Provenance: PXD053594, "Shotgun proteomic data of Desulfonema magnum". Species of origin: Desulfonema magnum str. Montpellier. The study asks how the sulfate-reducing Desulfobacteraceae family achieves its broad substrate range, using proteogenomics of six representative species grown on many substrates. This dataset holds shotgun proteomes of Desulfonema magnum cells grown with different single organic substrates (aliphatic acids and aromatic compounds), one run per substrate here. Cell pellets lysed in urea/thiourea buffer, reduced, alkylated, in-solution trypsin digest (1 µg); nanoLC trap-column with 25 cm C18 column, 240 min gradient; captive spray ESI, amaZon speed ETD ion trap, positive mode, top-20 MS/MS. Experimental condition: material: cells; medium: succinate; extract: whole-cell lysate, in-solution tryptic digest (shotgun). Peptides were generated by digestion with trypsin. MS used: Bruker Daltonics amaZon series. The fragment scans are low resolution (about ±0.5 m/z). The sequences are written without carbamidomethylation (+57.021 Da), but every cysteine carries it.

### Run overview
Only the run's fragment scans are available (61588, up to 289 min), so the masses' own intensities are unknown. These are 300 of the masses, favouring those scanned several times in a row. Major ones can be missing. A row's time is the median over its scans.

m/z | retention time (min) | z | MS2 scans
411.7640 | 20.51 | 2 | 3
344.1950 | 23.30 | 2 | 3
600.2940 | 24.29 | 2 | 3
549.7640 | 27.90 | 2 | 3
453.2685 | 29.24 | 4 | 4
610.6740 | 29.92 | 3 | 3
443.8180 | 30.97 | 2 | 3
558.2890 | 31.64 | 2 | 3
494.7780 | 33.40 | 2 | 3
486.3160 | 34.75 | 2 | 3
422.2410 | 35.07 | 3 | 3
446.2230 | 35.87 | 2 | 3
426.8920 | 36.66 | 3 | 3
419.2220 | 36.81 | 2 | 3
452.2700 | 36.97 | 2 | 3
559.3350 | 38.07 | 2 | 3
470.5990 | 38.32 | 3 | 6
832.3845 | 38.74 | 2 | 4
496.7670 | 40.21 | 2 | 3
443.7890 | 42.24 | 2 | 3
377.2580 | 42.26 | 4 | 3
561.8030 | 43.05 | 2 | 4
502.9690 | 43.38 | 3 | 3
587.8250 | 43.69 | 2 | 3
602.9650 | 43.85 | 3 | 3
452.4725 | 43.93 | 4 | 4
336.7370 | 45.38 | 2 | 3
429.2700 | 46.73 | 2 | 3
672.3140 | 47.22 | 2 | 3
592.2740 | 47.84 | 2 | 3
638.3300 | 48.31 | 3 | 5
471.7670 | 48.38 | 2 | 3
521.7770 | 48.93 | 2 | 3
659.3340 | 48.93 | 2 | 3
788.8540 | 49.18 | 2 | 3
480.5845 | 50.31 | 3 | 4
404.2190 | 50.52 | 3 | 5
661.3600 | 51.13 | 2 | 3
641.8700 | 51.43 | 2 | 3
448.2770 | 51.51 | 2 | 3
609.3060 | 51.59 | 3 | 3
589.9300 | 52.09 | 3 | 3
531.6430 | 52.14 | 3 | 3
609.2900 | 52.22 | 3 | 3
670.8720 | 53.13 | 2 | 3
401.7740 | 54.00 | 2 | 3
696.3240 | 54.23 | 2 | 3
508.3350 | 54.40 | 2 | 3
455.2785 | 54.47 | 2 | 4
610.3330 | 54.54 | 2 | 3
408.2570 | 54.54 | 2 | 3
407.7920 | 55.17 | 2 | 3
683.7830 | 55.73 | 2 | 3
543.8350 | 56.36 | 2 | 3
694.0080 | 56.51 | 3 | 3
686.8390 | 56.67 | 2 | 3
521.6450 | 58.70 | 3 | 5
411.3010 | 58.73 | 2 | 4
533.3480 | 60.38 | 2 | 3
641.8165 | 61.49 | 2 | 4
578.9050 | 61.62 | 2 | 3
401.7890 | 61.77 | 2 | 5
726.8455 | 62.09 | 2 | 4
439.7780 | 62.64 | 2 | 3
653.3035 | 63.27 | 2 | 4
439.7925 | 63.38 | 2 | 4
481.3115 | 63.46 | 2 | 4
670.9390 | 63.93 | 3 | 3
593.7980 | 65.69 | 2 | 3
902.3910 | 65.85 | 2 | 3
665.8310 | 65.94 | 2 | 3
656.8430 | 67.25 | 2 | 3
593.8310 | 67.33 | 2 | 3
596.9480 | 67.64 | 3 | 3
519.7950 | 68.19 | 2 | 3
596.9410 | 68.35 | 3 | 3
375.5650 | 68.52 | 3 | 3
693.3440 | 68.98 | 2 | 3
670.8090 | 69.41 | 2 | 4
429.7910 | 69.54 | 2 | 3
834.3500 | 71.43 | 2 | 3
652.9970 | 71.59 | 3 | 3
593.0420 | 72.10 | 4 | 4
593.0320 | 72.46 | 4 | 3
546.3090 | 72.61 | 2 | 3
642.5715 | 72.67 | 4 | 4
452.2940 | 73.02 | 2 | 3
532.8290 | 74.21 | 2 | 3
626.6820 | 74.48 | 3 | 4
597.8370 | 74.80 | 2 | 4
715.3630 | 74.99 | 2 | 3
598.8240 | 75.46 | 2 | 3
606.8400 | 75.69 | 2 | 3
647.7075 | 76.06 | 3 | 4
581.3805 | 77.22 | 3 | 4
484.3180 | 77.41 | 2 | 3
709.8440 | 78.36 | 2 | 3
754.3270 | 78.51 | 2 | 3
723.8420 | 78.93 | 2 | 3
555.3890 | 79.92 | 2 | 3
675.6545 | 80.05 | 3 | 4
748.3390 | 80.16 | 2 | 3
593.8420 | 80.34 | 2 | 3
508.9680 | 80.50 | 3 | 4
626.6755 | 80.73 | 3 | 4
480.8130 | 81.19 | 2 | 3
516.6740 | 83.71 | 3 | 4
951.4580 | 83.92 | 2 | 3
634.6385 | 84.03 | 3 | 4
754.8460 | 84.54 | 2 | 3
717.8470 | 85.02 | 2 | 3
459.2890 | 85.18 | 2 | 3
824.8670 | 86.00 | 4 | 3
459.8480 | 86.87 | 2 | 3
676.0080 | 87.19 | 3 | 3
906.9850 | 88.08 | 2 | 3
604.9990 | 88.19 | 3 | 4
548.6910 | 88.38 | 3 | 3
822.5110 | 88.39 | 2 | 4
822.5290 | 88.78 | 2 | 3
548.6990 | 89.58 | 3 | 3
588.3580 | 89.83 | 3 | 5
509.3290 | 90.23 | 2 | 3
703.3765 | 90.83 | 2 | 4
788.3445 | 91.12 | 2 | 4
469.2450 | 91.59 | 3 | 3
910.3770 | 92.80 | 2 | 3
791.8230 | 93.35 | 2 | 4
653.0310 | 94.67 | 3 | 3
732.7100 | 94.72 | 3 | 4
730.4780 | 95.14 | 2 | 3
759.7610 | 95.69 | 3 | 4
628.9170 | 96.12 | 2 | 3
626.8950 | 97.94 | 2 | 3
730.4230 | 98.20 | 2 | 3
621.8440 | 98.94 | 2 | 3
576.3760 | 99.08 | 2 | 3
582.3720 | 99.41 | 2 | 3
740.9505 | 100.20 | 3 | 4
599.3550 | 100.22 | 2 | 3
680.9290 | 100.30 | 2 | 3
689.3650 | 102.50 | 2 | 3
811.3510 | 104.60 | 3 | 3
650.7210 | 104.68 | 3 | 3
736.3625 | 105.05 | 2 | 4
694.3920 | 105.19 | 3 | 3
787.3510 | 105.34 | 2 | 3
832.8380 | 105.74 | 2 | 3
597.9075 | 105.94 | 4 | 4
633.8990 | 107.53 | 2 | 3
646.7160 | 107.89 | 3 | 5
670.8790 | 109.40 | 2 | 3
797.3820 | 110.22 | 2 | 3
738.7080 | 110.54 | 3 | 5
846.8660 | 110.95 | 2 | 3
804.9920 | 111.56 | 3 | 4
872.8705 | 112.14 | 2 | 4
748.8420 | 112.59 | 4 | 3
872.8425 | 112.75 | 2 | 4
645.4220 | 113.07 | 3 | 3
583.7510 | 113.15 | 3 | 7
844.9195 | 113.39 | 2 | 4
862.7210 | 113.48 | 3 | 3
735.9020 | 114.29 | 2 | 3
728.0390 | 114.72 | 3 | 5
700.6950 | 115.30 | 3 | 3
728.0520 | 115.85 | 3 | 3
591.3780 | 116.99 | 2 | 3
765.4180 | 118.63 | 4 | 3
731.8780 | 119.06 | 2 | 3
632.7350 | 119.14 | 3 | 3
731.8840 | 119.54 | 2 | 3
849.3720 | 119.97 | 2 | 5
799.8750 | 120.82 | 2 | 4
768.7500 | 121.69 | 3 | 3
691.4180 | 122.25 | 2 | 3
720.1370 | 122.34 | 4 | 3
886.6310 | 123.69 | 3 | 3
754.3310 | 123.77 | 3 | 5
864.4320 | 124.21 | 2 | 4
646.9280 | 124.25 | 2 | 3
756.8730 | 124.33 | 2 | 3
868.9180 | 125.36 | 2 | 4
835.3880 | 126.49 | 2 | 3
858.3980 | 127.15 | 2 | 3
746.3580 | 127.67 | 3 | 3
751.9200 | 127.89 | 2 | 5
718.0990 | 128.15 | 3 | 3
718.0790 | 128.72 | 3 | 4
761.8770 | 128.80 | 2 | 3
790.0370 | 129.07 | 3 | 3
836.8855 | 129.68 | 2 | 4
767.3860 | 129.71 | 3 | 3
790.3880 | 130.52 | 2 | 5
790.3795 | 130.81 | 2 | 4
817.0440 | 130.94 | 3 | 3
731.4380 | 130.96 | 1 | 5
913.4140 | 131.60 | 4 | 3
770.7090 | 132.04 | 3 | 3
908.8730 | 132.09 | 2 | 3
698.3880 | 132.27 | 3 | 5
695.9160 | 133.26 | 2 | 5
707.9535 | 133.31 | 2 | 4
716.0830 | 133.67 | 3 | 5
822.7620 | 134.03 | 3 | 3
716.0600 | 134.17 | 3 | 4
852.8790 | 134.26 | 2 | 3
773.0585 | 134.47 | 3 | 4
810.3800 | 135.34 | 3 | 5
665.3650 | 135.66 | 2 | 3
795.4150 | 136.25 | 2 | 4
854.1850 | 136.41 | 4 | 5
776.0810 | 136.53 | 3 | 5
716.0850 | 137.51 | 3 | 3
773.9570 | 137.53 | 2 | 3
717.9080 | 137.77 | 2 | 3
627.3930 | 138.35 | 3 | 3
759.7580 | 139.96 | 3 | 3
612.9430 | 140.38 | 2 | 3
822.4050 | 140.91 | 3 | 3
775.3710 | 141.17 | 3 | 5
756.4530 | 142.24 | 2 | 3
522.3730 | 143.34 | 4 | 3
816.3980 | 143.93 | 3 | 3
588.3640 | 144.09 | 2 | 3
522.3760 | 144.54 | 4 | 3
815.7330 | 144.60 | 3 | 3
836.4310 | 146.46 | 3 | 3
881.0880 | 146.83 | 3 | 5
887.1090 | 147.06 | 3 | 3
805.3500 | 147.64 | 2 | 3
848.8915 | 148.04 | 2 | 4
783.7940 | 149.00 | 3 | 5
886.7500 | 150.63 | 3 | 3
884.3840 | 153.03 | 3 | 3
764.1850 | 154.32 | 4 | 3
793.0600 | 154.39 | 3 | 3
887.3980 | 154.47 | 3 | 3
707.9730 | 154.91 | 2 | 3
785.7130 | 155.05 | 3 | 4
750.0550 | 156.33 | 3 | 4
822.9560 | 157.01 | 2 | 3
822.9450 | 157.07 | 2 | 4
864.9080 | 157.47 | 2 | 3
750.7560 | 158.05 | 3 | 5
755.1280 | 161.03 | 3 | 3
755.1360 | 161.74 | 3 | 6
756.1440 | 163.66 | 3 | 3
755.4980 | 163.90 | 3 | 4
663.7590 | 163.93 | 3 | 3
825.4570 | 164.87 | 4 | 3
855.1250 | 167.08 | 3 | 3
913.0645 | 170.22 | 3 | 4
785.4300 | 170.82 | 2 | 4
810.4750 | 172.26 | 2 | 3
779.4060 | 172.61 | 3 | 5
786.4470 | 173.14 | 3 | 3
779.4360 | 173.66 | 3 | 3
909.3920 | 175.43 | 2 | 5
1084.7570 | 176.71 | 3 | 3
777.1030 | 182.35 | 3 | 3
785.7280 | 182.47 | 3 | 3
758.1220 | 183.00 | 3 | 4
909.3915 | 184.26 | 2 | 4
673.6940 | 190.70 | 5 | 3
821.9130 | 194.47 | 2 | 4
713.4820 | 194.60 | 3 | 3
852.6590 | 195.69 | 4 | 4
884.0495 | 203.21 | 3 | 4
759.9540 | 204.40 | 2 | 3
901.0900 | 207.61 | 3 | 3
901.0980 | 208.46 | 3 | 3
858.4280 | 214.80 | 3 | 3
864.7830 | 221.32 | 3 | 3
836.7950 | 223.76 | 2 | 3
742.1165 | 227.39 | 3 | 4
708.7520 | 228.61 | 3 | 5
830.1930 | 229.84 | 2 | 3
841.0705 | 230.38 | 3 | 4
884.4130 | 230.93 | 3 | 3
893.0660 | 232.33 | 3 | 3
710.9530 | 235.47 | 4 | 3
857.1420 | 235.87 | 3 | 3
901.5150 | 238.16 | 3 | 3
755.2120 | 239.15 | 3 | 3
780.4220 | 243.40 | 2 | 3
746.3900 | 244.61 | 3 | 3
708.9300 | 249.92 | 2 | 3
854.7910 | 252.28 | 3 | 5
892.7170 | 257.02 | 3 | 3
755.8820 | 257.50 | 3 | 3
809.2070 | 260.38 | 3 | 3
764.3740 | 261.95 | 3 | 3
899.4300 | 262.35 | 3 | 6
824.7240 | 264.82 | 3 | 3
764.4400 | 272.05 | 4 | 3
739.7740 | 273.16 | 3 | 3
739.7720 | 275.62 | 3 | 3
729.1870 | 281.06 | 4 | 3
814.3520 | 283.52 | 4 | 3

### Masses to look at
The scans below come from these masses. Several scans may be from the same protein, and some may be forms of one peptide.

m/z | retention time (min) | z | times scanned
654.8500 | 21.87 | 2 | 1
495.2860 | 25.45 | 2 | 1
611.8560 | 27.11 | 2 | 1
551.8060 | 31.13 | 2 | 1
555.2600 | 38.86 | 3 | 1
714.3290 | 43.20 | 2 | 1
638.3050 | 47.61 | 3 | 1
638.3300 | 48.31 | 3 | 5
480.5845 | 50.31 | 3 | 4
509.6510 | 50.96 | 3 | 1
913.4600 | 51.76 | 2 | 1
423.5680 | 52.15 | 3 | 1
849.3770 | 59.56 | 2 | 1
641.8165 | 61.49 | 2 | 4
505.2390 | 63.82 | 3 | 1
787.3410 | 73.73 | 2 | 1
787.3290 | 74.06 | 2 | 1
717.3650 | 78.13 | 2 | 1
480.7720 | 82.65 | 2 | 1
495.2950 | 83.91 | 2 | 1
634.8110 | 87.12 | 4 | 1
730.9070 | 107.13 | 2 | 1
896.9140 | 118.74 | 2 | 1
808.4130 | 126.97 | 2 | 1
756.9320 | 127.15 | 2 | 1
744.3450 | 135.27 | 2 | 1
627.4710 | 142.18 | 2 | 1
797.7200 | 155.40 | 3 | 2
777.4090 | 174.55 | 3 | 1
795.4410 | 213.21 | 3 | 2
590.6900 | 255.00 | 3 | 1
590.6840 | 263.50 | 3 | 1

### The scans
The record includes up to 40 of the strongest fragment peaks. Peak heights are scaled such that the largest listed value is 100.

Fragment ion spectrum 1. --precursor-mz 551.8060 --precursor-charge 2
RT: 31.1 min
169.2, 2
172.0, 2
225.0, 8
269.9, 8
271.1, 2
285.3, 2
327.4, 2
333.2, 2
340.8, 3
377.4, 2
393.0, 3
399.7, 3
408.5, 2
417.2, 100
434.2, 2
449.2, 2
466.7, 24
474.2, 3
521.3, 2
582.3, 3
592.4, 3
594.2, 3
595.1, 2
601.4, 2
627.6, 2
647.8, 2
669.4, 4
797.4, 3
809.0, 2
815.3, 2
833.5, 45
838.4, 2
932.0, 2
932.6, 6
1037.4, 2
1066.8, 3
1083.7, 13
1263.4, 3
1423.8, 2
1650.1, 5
Assignments: 333.2 is y3; 434.2 is y4; 521.3 is y5; 592.4 is y6; 833.5 is y9; 417.2 is y9++; 932.6 is y10; 466.7 is y10++; 269.9 is b3; 582.3 is b7; 669.4 is b8; 815.3 is y9-H2O
Proposed peptide: AVVPSGASTGTR
Confidence: near certain, 99%
Could also be: none

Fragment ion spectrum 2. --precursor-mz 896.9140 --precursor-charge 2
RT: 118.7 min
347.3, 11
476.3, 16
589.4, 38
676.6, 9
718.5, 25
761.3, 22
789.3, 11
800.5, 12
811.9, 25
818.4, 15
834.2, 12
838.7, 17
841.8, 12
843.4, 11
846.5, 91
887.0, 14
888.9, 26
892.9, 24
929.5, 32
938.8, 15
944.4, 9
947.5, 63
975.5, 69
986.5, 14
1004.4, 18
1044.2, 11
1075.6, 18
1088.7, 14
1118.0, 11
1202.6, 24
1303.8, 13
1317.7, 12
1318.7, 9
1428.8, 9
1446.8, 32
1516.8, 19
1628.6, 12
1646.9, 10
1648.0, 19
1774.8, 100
Assignments: 347.3 is y3; 476.3 is y4; 589.4 is y5; 718.5 is y6; 846.5 is y8; 975.5 is y9; 1088.7 is y10; 811.9 is y14++; 818.4 is b7; 947.5 is b8; 1004.4 is b9; 1075.6 is b10; 1317.7 is b12; 1446.8 is b13; 1646.9 is b15; 800.5 is b7-H2O; 929.5 is b8-H2O; 986.5 is b9-H2O; 1428.8 is b13-H2O; 1318.7 is b12 isotope
Proposed peptide: GLTCCLLEGAELEAEK
Confidence: near certain, 99%
Could also be: none

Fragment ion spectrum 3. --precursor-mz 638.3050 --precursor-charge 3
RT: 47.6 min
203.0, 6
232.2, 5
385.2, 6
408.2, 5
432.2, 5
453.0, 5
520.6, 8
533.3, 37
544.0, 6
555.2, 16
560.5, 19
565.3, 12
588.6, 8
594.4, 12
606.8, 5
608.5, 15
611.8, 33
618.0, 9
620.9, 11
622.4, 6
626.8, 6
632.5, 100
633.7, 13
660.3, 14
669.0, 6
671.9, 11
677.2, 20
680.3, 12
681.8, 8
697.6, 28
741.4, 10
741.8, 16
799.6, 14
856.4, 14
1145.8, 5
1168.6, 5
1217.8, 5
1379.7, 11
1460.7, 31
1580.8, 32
Assignments: 232.2 is y2; 432.2 is y4; 560.5 is y5; 697.6 is y6; 611.8 is y11++; 1460.7 is y13; 799.6 is y14++; 533.3 is y14+++; 856.4 is y15++; 203.0 is b2; 1145.8 is b10; 677.2 is b12++; 741.8 is b13++; 1580.8 is b14; 680.3 is y12++ or y6-NH3; 632.5 is precursor-H2O+++
Proposed peptide: MALHTHSYGFAHQVTGR
Confidence: near certain, 99%
Could also be: none

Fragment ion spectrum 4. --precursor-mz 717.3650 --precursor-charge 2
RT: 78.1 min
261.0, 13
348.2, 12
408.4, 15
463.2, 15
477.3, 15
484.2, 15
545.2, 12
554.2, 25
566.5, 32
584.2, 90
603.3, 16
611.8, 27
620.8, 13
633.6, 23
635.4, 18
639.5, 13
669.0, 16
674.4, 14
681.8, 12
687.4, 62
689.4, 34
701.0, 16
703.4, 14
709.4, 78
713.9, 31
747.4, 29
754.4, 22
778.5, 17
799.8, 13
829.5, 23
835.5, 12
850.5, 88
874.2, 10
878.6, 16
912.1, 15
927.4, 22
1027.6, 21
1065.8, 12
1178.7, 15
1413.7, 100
Assignments: 348.2 is y3; 477.3 is y4; 687.4 is y6; 850.5 is y7; 1178.7 is y11; 639.5 is y12++; 584.2 is b7; 747.4 is b8
Proposed peptide: GVVDGGVYPIESNK
Confidence: near certain, 99%
Could also be: none

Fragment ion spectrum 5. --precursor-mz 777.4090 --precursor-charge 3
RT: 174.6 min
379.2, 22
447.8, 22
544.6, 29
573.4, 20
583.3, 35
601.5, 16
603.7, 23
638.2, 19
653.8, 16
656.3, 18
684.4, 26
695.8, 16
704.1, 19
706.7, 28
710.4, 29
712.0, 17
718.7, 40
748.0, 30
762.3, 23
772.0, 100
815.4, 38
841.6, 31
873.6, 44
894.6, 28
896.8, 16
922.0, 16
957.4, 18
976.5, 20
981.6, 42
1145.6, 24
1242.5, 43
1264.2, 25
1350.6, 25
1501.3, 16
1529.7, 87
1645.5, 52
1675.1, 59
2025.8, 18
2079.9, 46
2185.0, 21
Assignments: 379.2 is y3; 583.3 is y5; 684.4 is y6; 447.8 is y8++; 981.6 is y9; 1242.5 is y12; 706.7 is y14++; 1675.1 is y16; 656.3 is b6; 1145.6 is b11; 573.4 is b11++; 718.7 is b14++; 976.5 is b19++; 638.2 is b6-H2O; 957.4 is b9-H2O; 815.4 is b16-H2O++ or b16-NH3++; 894.6 is y8 or y17++
Proposed peptide: EKGDLIMMGIGGFSPLTGFMTK
Confidence: near certain, 99%
Could also be: none

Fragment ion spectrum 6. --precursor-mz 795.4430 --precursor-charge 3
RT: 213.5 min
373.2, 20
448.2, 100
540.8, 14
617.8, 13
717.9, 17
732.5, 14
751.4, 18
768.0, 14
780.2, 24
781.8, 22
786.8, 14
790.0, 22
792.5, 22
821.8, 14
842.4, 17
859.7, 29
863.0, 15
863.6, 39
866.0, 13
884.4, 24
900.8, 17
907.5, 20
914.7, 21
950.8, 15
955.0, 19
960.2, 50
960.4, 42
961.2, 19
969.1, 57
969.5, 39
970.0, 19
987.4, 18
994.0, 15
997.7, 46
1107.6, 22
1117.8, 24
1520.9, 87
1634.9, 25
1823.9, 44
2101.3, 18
Assignments: 448.2 is y4; 717.9 is y13++; 1634.9 is y15; 994.0 is y19++; 2101.3 is y20; 1107.6 is y21++; 863.6 is b9; 950.8 is b10; 1823.9 is b18; 969.1 is b19++; 997.7 is b20++; 373.2 is y3-H2O; 960.2 is b19-H2O++
Proposed peptide: GIINPIAAISSAQLMLETLGEDK
Confidence: very likely, 90%
Could also be: none

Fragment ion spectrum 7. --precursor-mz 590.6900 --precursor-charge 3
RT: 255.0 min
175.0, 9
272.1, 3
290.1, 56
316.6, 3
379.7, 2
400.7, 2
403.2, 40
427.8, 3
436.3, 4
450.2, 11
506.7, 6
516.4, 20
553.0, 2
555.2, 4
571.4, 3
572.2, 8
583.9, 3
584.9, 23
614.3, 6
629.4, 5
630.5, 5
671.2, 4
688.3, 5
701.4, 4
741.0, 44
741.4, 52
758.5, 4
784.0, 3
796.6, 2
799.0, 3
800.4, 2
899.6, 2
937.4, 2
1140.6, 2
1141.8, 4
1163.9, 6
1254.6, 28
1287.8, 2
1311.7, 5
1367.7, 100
Assignments: 290.1 is y3; 403.2 is y4; 516.4 is y5; 629.4 is y6; 571.4 is b11++; 1254.6 is b12; 1367.7 is b13; 741.4 is b14++; 272.1 is y3-H2O; 450.2 is b9-NH3++; 584.9 is precursor-H2O+++
Proposed peptide: MKPTSGP[+15.9949]SLLLLLLASL
Confidence: toss-up, 50%
Could also be: M[+15.9949]KPTSGPSLLLLLLASL (long shot, 25%); MKP[+15.9949]TSGPSLLLLLLASL (long shot, 5%)

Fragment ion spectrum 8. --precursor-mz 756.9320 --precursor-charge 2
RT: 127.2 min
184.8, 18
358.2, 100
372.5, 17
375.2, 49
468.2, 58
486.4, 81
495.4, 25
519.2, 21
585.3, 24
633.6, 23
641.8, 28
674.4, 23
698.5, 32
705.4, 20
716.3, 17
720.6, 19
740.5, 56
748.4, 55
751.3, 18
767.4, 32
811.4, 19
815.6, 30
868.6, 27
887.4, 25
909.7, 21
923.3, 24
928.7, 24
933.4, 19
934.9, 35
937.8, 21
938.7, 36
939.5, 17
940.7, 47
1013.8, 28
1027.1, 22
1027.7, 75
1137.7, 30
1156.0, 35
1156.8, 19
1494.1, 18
Assignments: 358.2 is y3; 486.4 is y4; 585.3 is y5; 698.5 is y6; 868.6 is y8; 815.6 is b8; 928.7 is b9; 1027.7 is b10; 1137.7 is b11-H2O
Proposed peptide: LVSMITGILVQPNK
Confidence: very likely, 90%
Could also be: none

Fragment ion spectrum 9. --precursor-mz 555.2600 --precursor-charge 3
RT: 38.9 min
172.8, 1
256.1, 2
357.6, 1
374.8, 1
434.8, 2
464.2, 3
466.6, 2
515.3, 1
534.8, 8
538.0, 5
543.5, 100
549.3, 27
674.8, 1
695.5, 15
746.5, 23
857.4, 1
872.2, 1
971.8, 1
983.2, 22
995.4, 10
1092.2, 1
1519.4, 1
Assignments: 434.8 is y7++; 695.5 is y11++; 464.2 is y11+++; 746.5 is y12++; 256.1 is b3-H2O; 549.3 is precursor-H2O+++
Proposed peptide: ATTPQHCPGYEQFK
Confidence: very likely, 90%
Could also be: none

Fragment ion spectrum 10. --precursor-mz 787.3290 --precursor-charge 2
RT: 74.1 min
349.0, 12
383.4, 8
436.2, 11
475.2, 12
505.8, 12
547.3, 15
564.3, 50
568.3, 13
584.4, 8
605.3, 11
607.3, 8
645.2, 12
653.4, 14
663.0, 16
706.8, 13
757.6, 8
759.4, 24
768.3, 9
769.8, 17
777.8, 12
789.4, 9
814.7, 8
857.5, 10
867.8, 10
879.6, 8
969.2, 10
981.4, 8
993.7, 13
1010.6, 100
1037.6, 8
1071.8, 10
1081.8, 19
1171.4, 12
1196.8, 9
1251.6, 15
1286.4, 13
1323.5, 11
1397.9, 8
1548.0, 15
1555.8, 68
Assignments: 605.3 is y5; 969.2 is b9; 1286.4 is b12
Proposed peptide: HGEAWDASDMEGIR
Confidence: toss-up, 60%
Could also be: none

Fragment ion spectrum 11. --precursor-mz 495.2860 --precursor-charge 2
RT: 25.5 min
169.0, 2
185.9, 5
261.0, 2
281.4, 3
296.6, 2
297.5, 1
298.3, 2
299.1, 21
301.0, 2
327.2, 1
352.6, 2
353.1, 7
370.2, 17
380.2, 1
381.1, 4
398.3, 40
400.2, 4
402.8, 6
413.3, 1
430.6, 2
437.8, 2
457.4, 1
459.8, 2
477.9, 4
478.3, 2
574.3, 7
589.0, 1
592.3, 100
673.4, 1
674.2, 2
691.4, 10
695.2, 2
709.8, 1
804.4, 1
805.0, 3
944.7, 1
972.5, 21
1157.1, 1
Assignments: 261.0 is y3; 592.3 is y6; 691.4 is y7; 402.8 is y8++; 299.1 is b3; 281.4 is b3-H2O; 370.2 is a4; 398.3 is y4 or b4
Proposed peptide: ANLVPPHGGK
Confidence: near certain, 99%
Could also be: none

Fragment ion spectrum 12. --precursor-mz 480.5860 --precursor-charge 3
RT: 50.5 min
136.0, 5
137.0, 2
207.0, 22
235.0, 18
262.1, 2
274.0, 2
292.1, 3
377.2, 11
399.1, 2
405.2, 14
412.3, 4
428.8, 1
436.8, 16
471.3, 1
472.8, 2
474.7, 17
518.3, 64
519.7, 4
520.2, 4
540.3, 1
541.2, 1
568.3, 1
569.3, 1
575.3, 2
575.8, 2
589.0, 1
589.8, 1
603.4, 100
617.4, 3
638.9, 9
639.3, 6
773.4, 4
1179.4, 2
Assignments: 262.1 is y2; 520.2 is y4; 617.4 is y5; 773.4 is y6; 436.8 is y7++; 518.3 is y8++; 603.4 is y10++; 638.9 is y11++; 235.0 is b2; 292.1 is b3; 405.2 is b4; 568.3 is b5; 412.3 is b7++; 207.0 is a2; 377.2 is a4; 474.7 is precursor-H2O+++
Proposed peptide: YAGIYVRPEESR
Confidence: near certain, 99%
Could also be: none

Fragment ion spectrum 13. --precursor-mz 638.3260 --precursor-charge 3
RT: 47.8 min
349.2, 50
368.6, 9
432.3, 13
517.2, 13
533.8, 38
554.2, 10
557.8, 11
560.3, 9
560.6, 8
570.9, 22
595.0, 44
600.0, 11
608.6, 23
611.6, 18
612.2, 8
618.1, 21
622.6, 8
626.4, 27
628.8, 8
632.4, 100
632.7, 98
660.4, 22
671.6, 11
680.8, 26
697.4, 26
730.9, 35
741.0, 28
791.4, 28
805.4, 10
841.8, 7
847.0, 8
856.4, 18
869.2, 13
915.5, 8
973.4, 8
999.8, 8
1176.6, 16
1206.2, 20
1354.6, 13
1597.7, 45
The same precursor as scan 3 and at about the same time. The peaks in common include that scan's y4, y5, y6, y11++ and y15++.
Assignments: 432.3 is y4; 560.3 is y5; 697.4 is y6; 349.2 is y6++; 915.5 is y8; 611.6 is y11++; 680.8 is y12++; 730.9 is y13++; 1597.7 is y14; 856.4 is y15++; 595.0 is y16+++; 554.2 is b5; 608.6 is b11++; 791.4 is b14++; 841.8 is b15++; 847.0 is y15-H2O++; 600.0 is b11-H2O++; 632.4 is precursor-H2O+++
Proposed peptide: MALHTHSYGFAHQVTGR
Confidence: near certain, 99%
Could also be: none

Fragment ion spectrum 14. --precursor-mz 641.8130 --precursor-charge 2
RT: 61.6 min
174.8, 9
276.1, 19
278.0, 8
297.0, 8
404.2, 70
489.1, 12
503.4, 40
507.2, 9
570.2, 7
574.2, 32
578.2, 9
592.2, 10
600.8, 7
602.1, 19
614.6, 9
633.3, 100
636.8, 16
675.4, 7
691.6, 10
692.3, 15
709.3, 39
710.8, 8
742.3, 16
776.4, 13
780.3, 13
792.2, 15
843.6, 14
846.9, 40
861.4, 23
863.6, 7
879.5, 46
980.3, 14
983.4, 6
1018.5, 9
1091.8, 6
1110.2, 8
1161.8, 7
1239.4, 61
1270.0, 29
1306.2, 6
Assignments: 276.1 is y2; 404.2 is y3; 503.4 is y4; 574.2 is y5; 776.4 is y7; 570.2 is y10++; 507.2 is b5; 709.3 is b7; 780.3 is b8; 879.5 is b9; 489.1 is b5-H2O; 692.3 is b7-NH3; 861.4 is b9-H2O
Proposed peptide: GSFNTMAAVQTR
Confidence: near certain, 99%
Could also be: none

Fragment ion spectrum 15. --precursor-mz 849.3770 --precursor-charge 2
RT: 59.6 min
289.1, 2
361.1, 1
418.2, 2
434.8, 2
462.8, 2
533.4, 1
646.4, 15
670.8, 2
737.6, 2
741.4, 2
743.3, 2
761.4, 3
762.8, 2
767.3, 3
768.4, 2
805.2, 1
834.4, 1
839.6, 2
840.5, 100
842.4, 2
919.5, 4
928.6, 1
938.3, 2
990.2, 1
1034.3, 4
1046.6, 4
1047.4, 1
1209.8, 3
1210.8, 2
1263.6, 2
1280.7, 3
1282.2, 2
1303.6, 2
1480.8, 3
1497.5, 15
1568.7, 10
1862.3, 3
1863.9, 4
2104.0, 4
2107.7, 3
Assignments: 418.2 is y4; 533.4 is y5; 646.4 is y6; 761.4 is y7; 1046.6 is y10; 1209.8 is y11; 1497.5 is y13; 1568.7 is y14; 361.1 is b3; 767.3 is b6; 1280.7 is b11; 743.3 is y7-H2O; 842.4 is y8-H2O; 919.5 is b8-H2O; 1034.3 is b9-H2O; 1263.6 is b11-NH3; 840.5 is precursor-H2O++; 1210.8 is y11 isotope
Proposed peptide: EACKYDAVDLDAEAK
Confidence: near certain, 99%
Could also be: none

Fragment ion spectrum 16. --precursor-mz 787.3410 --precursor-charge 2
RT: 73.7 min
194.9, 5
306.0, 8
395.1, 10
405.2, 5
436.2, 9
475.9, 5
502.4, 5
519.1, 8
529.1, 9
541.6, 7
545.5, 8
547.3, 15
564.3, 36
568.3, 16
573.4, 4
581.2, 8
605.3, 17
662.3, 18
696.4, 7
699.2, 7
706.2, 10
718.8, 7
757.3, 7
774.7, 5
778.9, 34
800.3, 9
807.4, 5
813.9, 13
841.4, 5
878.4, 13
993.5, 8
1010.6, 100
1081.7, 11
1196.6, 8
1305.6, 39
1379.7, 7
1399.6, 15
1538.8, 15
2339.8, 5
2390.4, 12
Assignments: 605.3 is y5; 807.4 is y7; 878.4 is y8; 993.5 is y9; 1379.7 is y12; 718.8 is y13++; 194.9 is b2; 395.1 is b4; 696.4 is b6; 1399.6 is b13
Proposed peptide: HGEAWDASDMEGIR
Confidence: near certain, 99%
Could also be: none

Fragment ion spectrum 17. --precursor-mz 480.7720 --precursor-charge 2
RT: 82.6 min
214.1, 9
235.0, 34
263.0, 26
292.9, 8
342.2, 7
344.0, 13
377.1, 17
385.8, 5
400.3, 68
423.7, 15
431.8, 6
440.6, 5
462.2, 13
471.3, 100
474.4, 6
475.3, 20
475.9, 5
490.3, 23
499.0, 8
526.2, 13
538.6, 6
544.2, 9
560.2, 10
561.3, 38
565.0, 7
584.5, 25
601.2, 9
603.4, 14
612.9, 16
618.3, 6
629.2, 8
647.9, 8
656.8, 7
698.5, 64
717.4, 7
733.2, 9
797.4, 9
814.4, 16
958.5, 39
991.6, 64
Assignments: 400.3 is y4; 471.3 is y5; 584.5 is y6; 292.9 is y6++; 698.5 is y7; 263.0 is b2; 377.1 is b3; 490.3 is b4; 561.3 is b5; 618.3 is b6; 814.4 is b8; 544.2 is b5-NH3; 601.2 is b6-NH3; 797.4 is b8-NH3; 235.0 is a2
Proposed peptide: DFNLAGPVK
Confidence: near certain, 99%
Could also be: none

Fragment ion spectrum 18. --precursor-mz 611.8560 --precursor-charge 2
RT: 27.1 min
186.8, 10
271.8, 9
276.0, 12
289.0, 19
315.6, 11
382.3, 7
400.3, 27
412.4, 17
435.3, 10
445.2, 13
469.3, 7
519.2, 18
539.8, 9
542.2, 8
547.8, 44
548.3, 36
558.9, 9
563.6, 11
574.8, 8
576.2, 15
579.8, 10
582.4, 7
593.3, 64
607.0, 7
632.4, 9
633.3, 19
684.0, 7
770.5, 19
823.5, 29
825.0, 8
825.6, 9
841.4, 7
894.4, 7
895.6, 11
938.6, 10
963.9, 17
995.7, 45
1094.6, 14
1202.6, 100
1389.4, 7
Assignments: 435.3 is y3; 563.6 is y4; 823.5 is y6; 412.4 is y6++; 894.4 is y7; 995.7 is y8; 1094.6 is y9; 547.8 is y9++; 400.3 is b4; 382.3 is b4-H2O; 770.5 is b7-H2O; 469.3 is a5; 632.4 is a6
Proposed peptide: KVTAPYKYPR
Confidence: near certain, 99%
Could also be: none

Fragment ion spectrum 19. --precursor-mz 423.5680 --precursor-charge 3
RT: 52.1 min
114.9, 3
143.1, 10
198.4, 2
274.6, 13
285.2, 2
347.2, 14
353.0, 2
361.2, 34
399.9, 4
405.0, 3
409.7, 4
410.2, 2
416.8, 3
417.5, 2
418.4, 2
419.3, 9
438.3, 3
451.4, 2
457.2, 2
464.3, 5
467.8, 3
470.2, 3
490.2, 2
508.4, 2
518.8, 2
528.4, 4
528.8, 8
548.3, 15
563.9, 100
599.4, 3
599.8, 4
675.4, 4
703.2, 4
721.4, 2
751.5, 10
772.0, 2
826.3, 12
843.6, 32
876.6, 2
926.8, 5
Assignments: 451.4 is y3; 548.3 is y4; 274.6 is y4++; 528.4 is y9++; 563.9 is y10++; 599.4 is y11++; 143.1 is b2; 721.4 is b8; 361.2 is b8++; 409.7 is b9++; 419.3 is y7-H2O++
Proposed peptide: AAAEAHGLPLYR
Confidence: near certain, 99%
Could also be: none

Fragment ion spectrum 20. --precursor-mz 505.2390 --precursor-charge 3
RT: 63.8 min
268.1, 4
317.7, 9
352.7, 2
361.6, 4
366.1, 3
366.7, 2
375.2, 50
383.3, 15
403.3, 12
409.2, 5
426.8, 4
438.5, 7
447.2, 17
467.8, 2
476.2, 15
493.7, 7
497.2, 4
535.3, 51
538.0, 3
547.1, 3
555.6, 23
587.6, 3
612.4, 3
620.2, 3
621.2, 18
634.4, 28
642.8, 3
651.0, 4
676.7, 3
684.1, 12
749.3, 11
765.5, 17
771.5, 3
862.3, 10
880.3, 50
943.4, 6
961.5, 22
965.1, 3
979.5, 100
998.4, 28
Assignments: 535.3 is y4; 268.1 is y4++; 634.4 is y5; 317.7 is y5++; 765.5 is y6; 383.3 is y6++; 642.8 is y11++; 621.2 is b6; 749.3 is b7; 375.2 is b7++; 880.3 is b8; 979.5 is b9; 555.6 is b10++; 620.2 is b11++; 684.1 is b12++; 862.3 is b8-H2O; 961.5 is b9-H2O; 447.2 is b4-H2O or y7++
Proposed peptide: DDHPGVQMVMEQK
Confidence: near certain, 99%
Could also be: none

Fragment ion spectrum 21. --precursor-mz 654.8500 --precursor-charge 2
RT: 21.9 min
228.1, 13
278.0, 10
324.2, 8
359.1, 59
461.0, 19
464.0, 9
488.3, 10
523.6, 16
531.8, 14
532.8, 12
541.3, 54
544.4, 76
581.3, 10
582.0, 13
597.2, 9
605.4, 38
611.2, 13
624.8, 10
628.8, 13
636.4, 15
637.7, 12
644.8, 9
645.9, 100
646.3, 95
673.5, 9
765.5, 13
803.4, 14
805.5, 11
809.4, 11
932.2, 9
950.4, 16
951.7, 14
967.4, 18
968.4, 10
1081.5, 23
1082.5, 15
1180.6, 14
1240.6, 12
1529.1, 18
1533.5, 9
Assignments: 359.1 is y3; 544.4 is y5; 673.5 is y6; 967.4 is y8; 1081.5 is y9; 541.3 is y9++; 605.4 is y10++; 228.1 is b2; 636.4 is b5; 765.5 is b6; 950.4 is b8; 324.2 is b3-H2O; 488.3 is b4-NH3; 805.5 is b7-NH3; 645.9 is precursor-H2O++; 968.4 is y8 isotope; 1082.5 is y9 isotope
Proposed peptide: VKNYMEGKPSR
Confidence: near certain, 99%
Could also be: none

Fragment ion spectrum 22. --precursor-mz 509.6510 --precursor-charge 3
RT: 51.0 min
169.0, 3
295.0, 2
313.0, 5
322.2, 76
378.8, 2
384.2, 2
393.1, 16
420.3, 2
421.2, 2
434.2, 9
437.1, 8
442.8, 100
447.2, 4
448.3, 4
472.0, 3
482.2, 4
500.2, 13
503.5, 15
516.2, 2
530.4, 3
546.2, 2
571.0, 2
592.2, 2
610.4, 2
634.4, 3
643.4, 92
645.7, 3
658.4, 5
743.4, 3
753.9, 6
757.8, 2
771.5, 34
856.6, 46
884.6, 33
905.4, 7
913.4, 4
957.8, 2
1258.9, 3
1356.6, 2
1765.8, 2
Assignments: 378.8 is y6++; 530.4 is b5; 322.2 is b6++; 771.5 is b7; 442.8 is y7++ or b8++; 643.4 is b6 or y5; 884.6 is b8 or y7; 503.5 is precursor-H2O+++
Proposed peptide: TAEDILKLKNIIR
Confidence: likely, 75%
Could also be: none

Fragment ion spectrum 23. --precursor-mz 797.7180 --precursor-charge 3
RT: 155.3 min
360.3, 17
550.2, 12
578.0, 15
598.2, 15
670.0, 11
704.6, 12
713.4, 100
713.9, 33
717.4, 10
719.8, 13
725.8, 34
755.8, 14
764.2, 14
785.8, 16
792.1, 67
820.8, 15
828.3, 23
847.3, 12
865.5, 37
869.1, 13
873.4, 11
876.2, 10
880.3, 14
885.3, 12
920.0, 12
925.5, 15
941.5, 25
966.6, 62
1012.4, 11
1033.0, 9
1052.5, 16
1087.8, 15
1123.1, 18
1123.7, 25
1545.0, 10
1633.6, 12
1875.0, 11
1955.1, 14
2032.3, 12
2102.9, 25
Assignments: 360.3 is y4; 865.5 is y8; 966.6 is y9; 725.8 is y14++; 1033.0 is y20++; 828.3 is b8; 941.5 is b9; 713.4 is b14++; 764.2 is b15++; 820.8 is b16++; 885.3 is b17++; 2102.9 is b20; 1052.5 is b20++; 1087.8 is b21++; 1123.1 is b22++; 847.3 is y8-H2O; 704.6 is b14-H2O++; 792.1 is precursor-H2O+++
Proposed peptide: NPDDTITAIITGNVTNEDFAAAK
Confidence: very likely, 90%
Could also be: none

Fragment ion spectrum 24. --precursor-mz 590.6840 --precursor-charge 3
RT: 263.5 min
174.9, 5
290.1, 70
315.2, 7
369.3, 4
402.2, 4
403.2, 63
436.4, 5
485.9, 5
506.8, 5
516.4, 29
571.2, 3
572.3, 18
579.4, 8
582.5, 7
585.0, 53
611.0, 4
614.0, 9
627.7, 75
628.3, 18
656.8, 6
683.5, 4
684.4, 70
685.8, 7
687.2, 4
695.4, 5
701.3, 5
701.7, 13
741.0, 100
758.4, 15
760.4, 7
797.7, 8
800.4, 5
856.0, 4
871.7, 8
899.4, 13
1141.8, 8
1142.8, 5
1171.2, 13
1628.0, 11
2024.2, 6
Assignments: 290.1 is y3; 403.2 is y4; 516.4 is y5; 1141.8 is b11; 571.2 is b11++; 627.7 is b12++; 684.4 is b13++; 741.0 is b14++; 687.2 is a7; 585.0 is precursor-H2O+++; 1142.8 is b11 isotope
Proposed peptide: M[+15.9949]KPTSGPSLLLLLLASL
Confidence: toss-up, 45%
Could also be: MKPTSGP[+15.9949]SLLLLLLASL (long shot, 35%); MKP[+15.9949]TSGPSLLLLLLASL (long shot, 5%)

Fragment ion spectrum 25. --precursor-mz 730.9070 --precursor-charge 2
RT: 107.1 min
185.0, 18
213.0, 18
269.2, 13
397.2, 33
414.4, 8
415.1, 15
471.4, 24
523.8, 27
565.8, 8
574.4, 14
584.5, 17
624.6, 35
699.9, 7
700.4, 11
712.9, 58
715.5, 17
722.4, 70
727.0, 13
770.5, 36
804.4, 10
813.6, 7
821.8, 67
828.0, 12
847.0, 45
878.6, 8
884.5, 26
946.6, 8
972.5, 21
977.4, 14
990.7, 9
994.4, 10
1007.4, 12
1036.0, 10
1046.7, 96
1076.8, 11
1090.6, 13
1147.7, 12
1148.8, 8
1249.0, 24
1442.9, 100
Assignments: 414.4 is y4; 471.4 is y5; 584.5 is y6; 715.5 is y7; 878.6 is y8; 1046.7 is y10; 523.8 is y10++; 1147.7 is y11; 574.4 is y11++; 1249.0 is y12; 213.0 is b2; 415.1 is b4; 990.7 is b9; 397.2 is b4-H2O; 972.5 is b9-H2O; 185.0 is a2; 1148.8 is y11 isotope
Proposed peptide: IVTTPAYMLGPGIK
Confidence: near certain, 99%
Could also be: none

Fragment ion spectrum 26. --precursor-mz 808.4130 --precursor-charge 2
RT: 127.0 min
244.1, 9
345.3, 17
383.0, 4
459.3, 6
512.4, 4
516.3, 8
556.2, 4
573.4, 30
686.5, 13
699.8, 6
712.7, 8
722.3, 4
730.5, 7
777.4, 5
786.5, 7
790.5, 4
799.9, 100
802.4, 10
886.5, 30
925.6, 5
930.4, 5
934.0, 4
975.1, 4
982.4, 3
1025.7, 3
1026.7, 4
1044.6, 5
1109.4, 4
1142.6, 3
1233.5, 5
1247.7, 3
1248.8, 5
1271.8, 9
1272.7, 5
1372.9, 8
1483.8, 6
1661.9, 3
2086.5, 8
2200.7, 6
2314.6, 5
Assignments: 244.1 is y2; 345.3 is y3; 459.3 is y4; 573.4 is y5; 686.5 is y6; 886.5 is y8; 1247.7 is y11; 516.3 is b5; 730.5 is b7; 930.4 is b9; 1271.8 is b12; 1372.9 is b13; 556.2 is y5-NH3; 1483.8 is y14-NH3; 1025.7 is b10-H2O; 799.9 is precursor-H2O++; 1272.7 is b12 isotope
Proposed peptide: DGPVFTLAELNNTPK
Confidence: near certain, 99%
Could also be: none

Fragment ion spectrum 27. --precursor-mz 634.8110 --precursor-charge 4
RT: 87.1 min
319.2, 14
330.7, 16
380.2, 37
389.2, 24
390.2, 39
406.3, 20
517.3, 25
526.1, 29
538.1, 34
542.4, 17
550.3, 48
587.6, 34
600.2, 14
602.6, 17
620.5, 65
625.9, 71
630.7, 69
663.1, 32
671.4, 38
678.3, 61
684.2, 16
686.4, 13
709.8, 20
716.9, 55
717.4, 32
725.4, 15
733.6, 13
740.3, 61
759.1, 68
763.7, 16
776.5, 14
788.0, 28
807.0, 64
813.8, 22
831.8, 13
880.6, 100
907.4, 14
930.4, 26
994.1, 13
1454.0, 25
Assignments: 319.2 is y3; 390.2 is y4; 550.3 is y5; 678.3 is y6; 389.2 is y7++; 686.4 is y18+++; 684.2 is b12++; 880.6 is b15++; 587.6 is b15+++; 930.4 is b16++; 994.1 is b17++; 663.1 is b17+++; 740.3 is b19+++; 759.1 is b20+++; 733.6 is y13-H2O++; 620.5 is b16+++ or y11-H2O++; 807.0 is y14++ or b14++; 907.4 is y8-NH3 or b8-NH3; 630.7 is precursor-H2O++++
Proposed peptide: ILRPSDNKEPESFVFVQCAGSR
Confidence: very likely, 90%
Could also be: none

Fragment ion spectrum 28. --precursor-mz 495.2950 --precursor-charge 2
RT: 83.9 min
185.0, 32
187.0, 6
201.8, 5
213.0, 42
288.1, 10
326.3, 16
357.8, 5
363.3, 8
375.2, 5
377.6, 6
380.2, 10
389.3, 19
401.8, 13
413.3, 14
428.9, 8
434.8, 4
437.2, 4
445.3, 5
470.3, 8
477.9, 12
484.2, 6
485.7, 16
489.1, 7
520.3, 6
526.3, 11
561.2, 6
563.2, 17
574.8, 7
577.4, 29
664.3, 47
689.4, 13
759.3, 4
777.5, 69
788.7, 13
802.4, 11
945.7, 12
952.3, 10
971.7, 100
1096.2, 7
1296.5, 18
Assignments: 288.1 is y2; 520.3 is y4; 577.4 is y5; 664.3 is y6; 777.5 is y7; 389.3 is y7++; 213.0 is b2; 326.3 is b3; 413.3 is b4; 470.3 is b5; 759.3 is y7-H2O; 380.2 is y7-H2O++; 185.0 is a2
Proposed peptide: VLLSGTMLR
Confidence: near certain, 99%
Could also be: none

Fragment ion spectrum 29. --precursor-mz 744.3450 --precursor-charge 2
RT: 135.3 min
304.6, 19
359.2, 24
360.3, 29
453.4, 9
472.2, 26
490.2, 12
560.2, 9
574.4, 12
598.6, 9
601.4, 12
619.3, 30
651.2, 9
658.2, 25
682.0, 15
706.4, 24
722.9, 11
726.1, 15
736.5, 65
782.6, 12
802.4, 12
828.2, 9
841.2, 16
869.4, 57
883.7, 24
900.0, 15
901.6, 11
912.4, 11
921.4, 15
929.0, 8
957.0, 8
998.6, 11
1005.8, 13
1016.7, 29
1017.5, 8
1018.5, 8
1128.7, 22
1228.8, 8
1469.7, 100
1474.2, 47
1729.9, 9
Assignments: 490.2 is y4; 706.4 is y6; 869.4 is y7; 1016.7 is y8; 359.2 is b3; 472.2 is b4; 619.3 is b5; 782.6 is b6; 601.4 is b5-H2O; 998.6 is b8 or y8-H2O; 1017.5 is y8 isotope
Proposed peptide: DGWLFYTDEVDK
Confidence: near certain, 99%
Could also be: none

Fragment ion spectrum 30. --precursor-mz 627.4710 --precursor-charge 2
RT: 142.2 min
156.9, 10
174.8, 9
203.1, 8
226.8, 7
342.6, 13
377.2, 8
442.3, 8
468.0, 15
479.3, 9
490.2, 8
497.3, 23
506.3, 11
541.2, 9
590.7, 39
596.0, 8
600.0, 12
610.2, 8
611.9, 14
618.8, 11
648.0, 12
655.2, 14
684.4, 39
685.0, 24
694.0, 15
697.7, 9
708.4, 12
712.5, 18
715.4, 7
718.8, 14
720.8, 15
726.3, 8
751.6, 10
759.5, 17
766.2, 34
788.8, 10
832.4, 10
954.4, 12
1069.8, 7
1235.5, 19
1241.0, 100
Assignments: -
Proposed peptide: no confident match

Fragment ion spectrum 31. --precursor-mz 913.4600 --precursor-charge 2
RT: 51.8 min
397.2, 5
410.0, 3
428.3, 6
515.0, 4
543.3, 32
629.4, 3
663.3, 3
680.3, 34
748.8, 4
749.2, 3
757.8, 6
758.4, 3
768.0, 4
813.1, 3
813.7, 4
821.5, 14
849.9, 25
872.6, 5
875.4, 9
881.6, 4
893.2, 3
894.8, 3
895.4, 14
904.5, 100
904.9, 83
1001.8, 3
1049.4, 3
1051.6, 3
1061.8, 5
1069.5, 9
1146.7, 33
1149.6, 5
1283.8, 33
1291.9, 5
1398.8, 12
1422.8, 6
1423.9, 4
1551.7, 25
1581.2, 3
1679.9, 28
Assignments: 1146.7 is y10; 1283.8 is y11; 1398.8 is y12; 821.5 is y14++; 428.3 is b4; 543.3 is b5; 680.3 is b6; 1061.8 is b10; 1291.9 is b12; 1422.8 is b13; 1551.7 is b14; 1679.9 is b15; 875.4 is y7-H2O; 663.3 is b6-NH3; 904.5 is precursor-H2O++; 1423.9 is b13 isotope
Proposed peptide: IAKDDHPGVQMVMEQK
Confidence: near certain, 99%
Could also be: none

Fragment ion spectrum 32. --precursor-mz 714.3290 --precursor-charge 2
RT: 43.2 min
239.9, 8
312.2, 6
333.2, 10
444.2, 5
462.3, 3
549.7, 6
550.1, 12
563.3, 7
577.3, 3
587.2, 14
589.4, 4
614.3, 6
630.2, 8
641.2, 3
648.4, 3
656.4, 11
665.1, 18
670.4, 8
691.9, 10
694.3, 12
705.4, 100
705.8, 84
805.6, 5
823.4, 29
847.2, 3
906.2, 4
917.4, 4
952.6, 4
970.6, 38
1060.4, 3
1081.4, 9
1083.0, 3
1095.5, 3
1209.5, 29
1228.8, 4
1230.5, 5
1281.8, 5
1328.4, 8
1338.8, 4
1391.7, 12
Assignments: 333.2 is y3; 462.3 is y4; 563.3 is y5; 694.3 is y6; 823.4 is y7; 970.6 is y8; 550.1 is y9++; 614.3 is y10++; 1328.4 is y11; 665.1 is y11++; 1095.5 is b9; 444.2 is y4-H2O; 1081.4 is y9-NH3; 1209.5 is y10-H2O; 312.2 is b3-H2O; 587.2 is b5-H2O; 577.3 is a5; 705.4 is precursor-H2O++
Proposed peptide: VTEKFEMTEADK
Confidence: near certain, 99%
Could also be: none

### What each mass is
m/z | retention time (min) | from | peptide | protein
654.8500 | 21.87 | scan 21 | VKNYMEGKPSR | sucD2
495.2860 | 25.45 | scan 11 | ANLVPPHGGK | sat
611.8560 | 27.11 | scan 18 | KVTAPYKYPR | AMP-binding enzyme (A0A975BRD5)
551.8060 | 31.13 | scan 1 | AVVPSGASTGTR | eno
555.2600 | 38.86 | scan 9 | ATTPQHCPGYEQFK | Phosphohydrolase (A0A975BWB5)
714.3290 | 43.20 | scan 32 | VTEKFEMTEADK | sat
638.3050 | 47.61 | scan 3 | MALHTHSYGFAHQVTGR | AMP-binding enzyme (A0A975BRD5)
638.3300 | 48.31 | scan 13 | MALHTHSYGFAHQVTGR | AMP-binding enzyme (A0A975BRD5)
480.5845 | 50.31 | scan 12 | YAGIYVRPEESR | sat
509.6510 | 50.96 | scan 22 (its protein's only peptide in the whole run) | TAEDILKLKNIIR (uncertain) | pyk, if the peptide is right (rests on one peptide)
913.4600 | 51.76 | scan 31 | IAKDDHPGVQMVMEQK | sat
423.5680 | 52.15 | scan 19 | AAAEAHGLPLYR | eno
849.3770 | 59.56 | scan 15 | EACKYDAVDLDAEAK | qmoA
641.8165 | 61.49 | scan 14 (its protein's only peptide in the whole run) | GSFNTMAAVQTR | Uncharacterized protein (A0A975BNW1) (rests on one peptide)
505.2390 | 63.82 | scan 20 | DDHPGVQMVMEQK | sat
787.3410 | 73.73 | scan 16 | HGEAWDASDMEGIR | dctP2
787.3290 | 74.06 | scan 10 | HGEAWDASDMEGIR (uncertain) | dctP2, if the peptide is right
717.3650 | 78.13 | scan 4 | GVVDGGVYPIESNK | dctP2
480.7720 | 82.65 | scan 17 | DFNLAGPVK | sat
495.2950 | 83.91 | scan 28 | VLLSGTMLR | sat
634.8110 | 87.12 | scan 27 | ILRPSDNKEPESFVFVQCAGSR | qmoA
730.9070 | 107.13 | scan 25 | IVTTPAYMLGPGIK | Glyoxalase domain-containing protein (A0A975GT98)
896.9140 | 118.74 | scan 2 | GLTCCLLEGAELEAEK | sat
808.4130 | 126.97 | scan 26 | DGPVFTLAELNNTPK | pyrK1
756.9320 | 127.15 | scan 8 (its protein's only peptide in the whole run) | LVSMITGILVQPNK | leuA (rests on one peptide)
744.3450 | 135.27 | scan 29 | DGWLFYTDEVDK | AMP-binding enzyme (A0A975BRD5)
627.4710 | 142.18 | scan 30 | no label | -
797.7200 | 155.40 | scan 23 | NPDDTITAIITGNVTNEDFAAAK | Dockerin domain-containing protein (A0A975BHP6)
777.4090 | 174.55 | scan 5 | EKGDLIMMGIGGFSPLTGFMTK | sat
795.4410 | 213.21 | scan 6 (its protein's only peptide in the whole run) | GIINPIAAISSAQLMLETLGEDK | 3-isopropylmalate dehydrogenase (A0A975BF65) (rests on one peptide)
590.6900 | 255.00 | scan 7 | MKPTSGP[+15.9949]SLLLLLLASL (only a guess) | C3 of Bos taurus, a contaminant, if the peptide is right
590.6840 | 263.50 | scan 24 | M[+15.9949]KPTSGPSLLLLLLASL (site uncertain) | C3 of Bos taurus, a contaminant

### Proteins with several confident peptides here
- Scans 1 and 19: 2 peptides of Enolase (eno, A0A975GL54). These scans cover residues 35-46 and 121-132 of its 426 residues.
- Scans 2, 5, 11, 12, 17, 20, 28, 31 and 32: 9 peptides of sulfate adenylyltransferase (sat, A0A975BU56). These scans cover residues 2-27, 42-63, 119-130, 152-176, 187-198 and 372-380 of its 424 residues.
- Scans 3, 13, 18 and 29: 3 peptides of AMP-binding enzyme (dnm_063620, A0A975BRD5). These scans cover residues 162-173, 203-219 and 504-513 of its 542 residues.
- Scans 4 and 16: 2 peptides of C4-TRAP dicarboxylate transporter periplasmatic binding protein (dctP2, A0A975BSS9). These scans cover residues 202-215 and 269-282 of its 339 residues. Scan 10 may belong here too.
- Scans 15 and 27: 2 peptides of Quinone interacting membrane bound oxidoreductase, subunit A (qmoA, A0A975BUM0). These scans cover residues 164-178 and 232-253 of its 418 residues.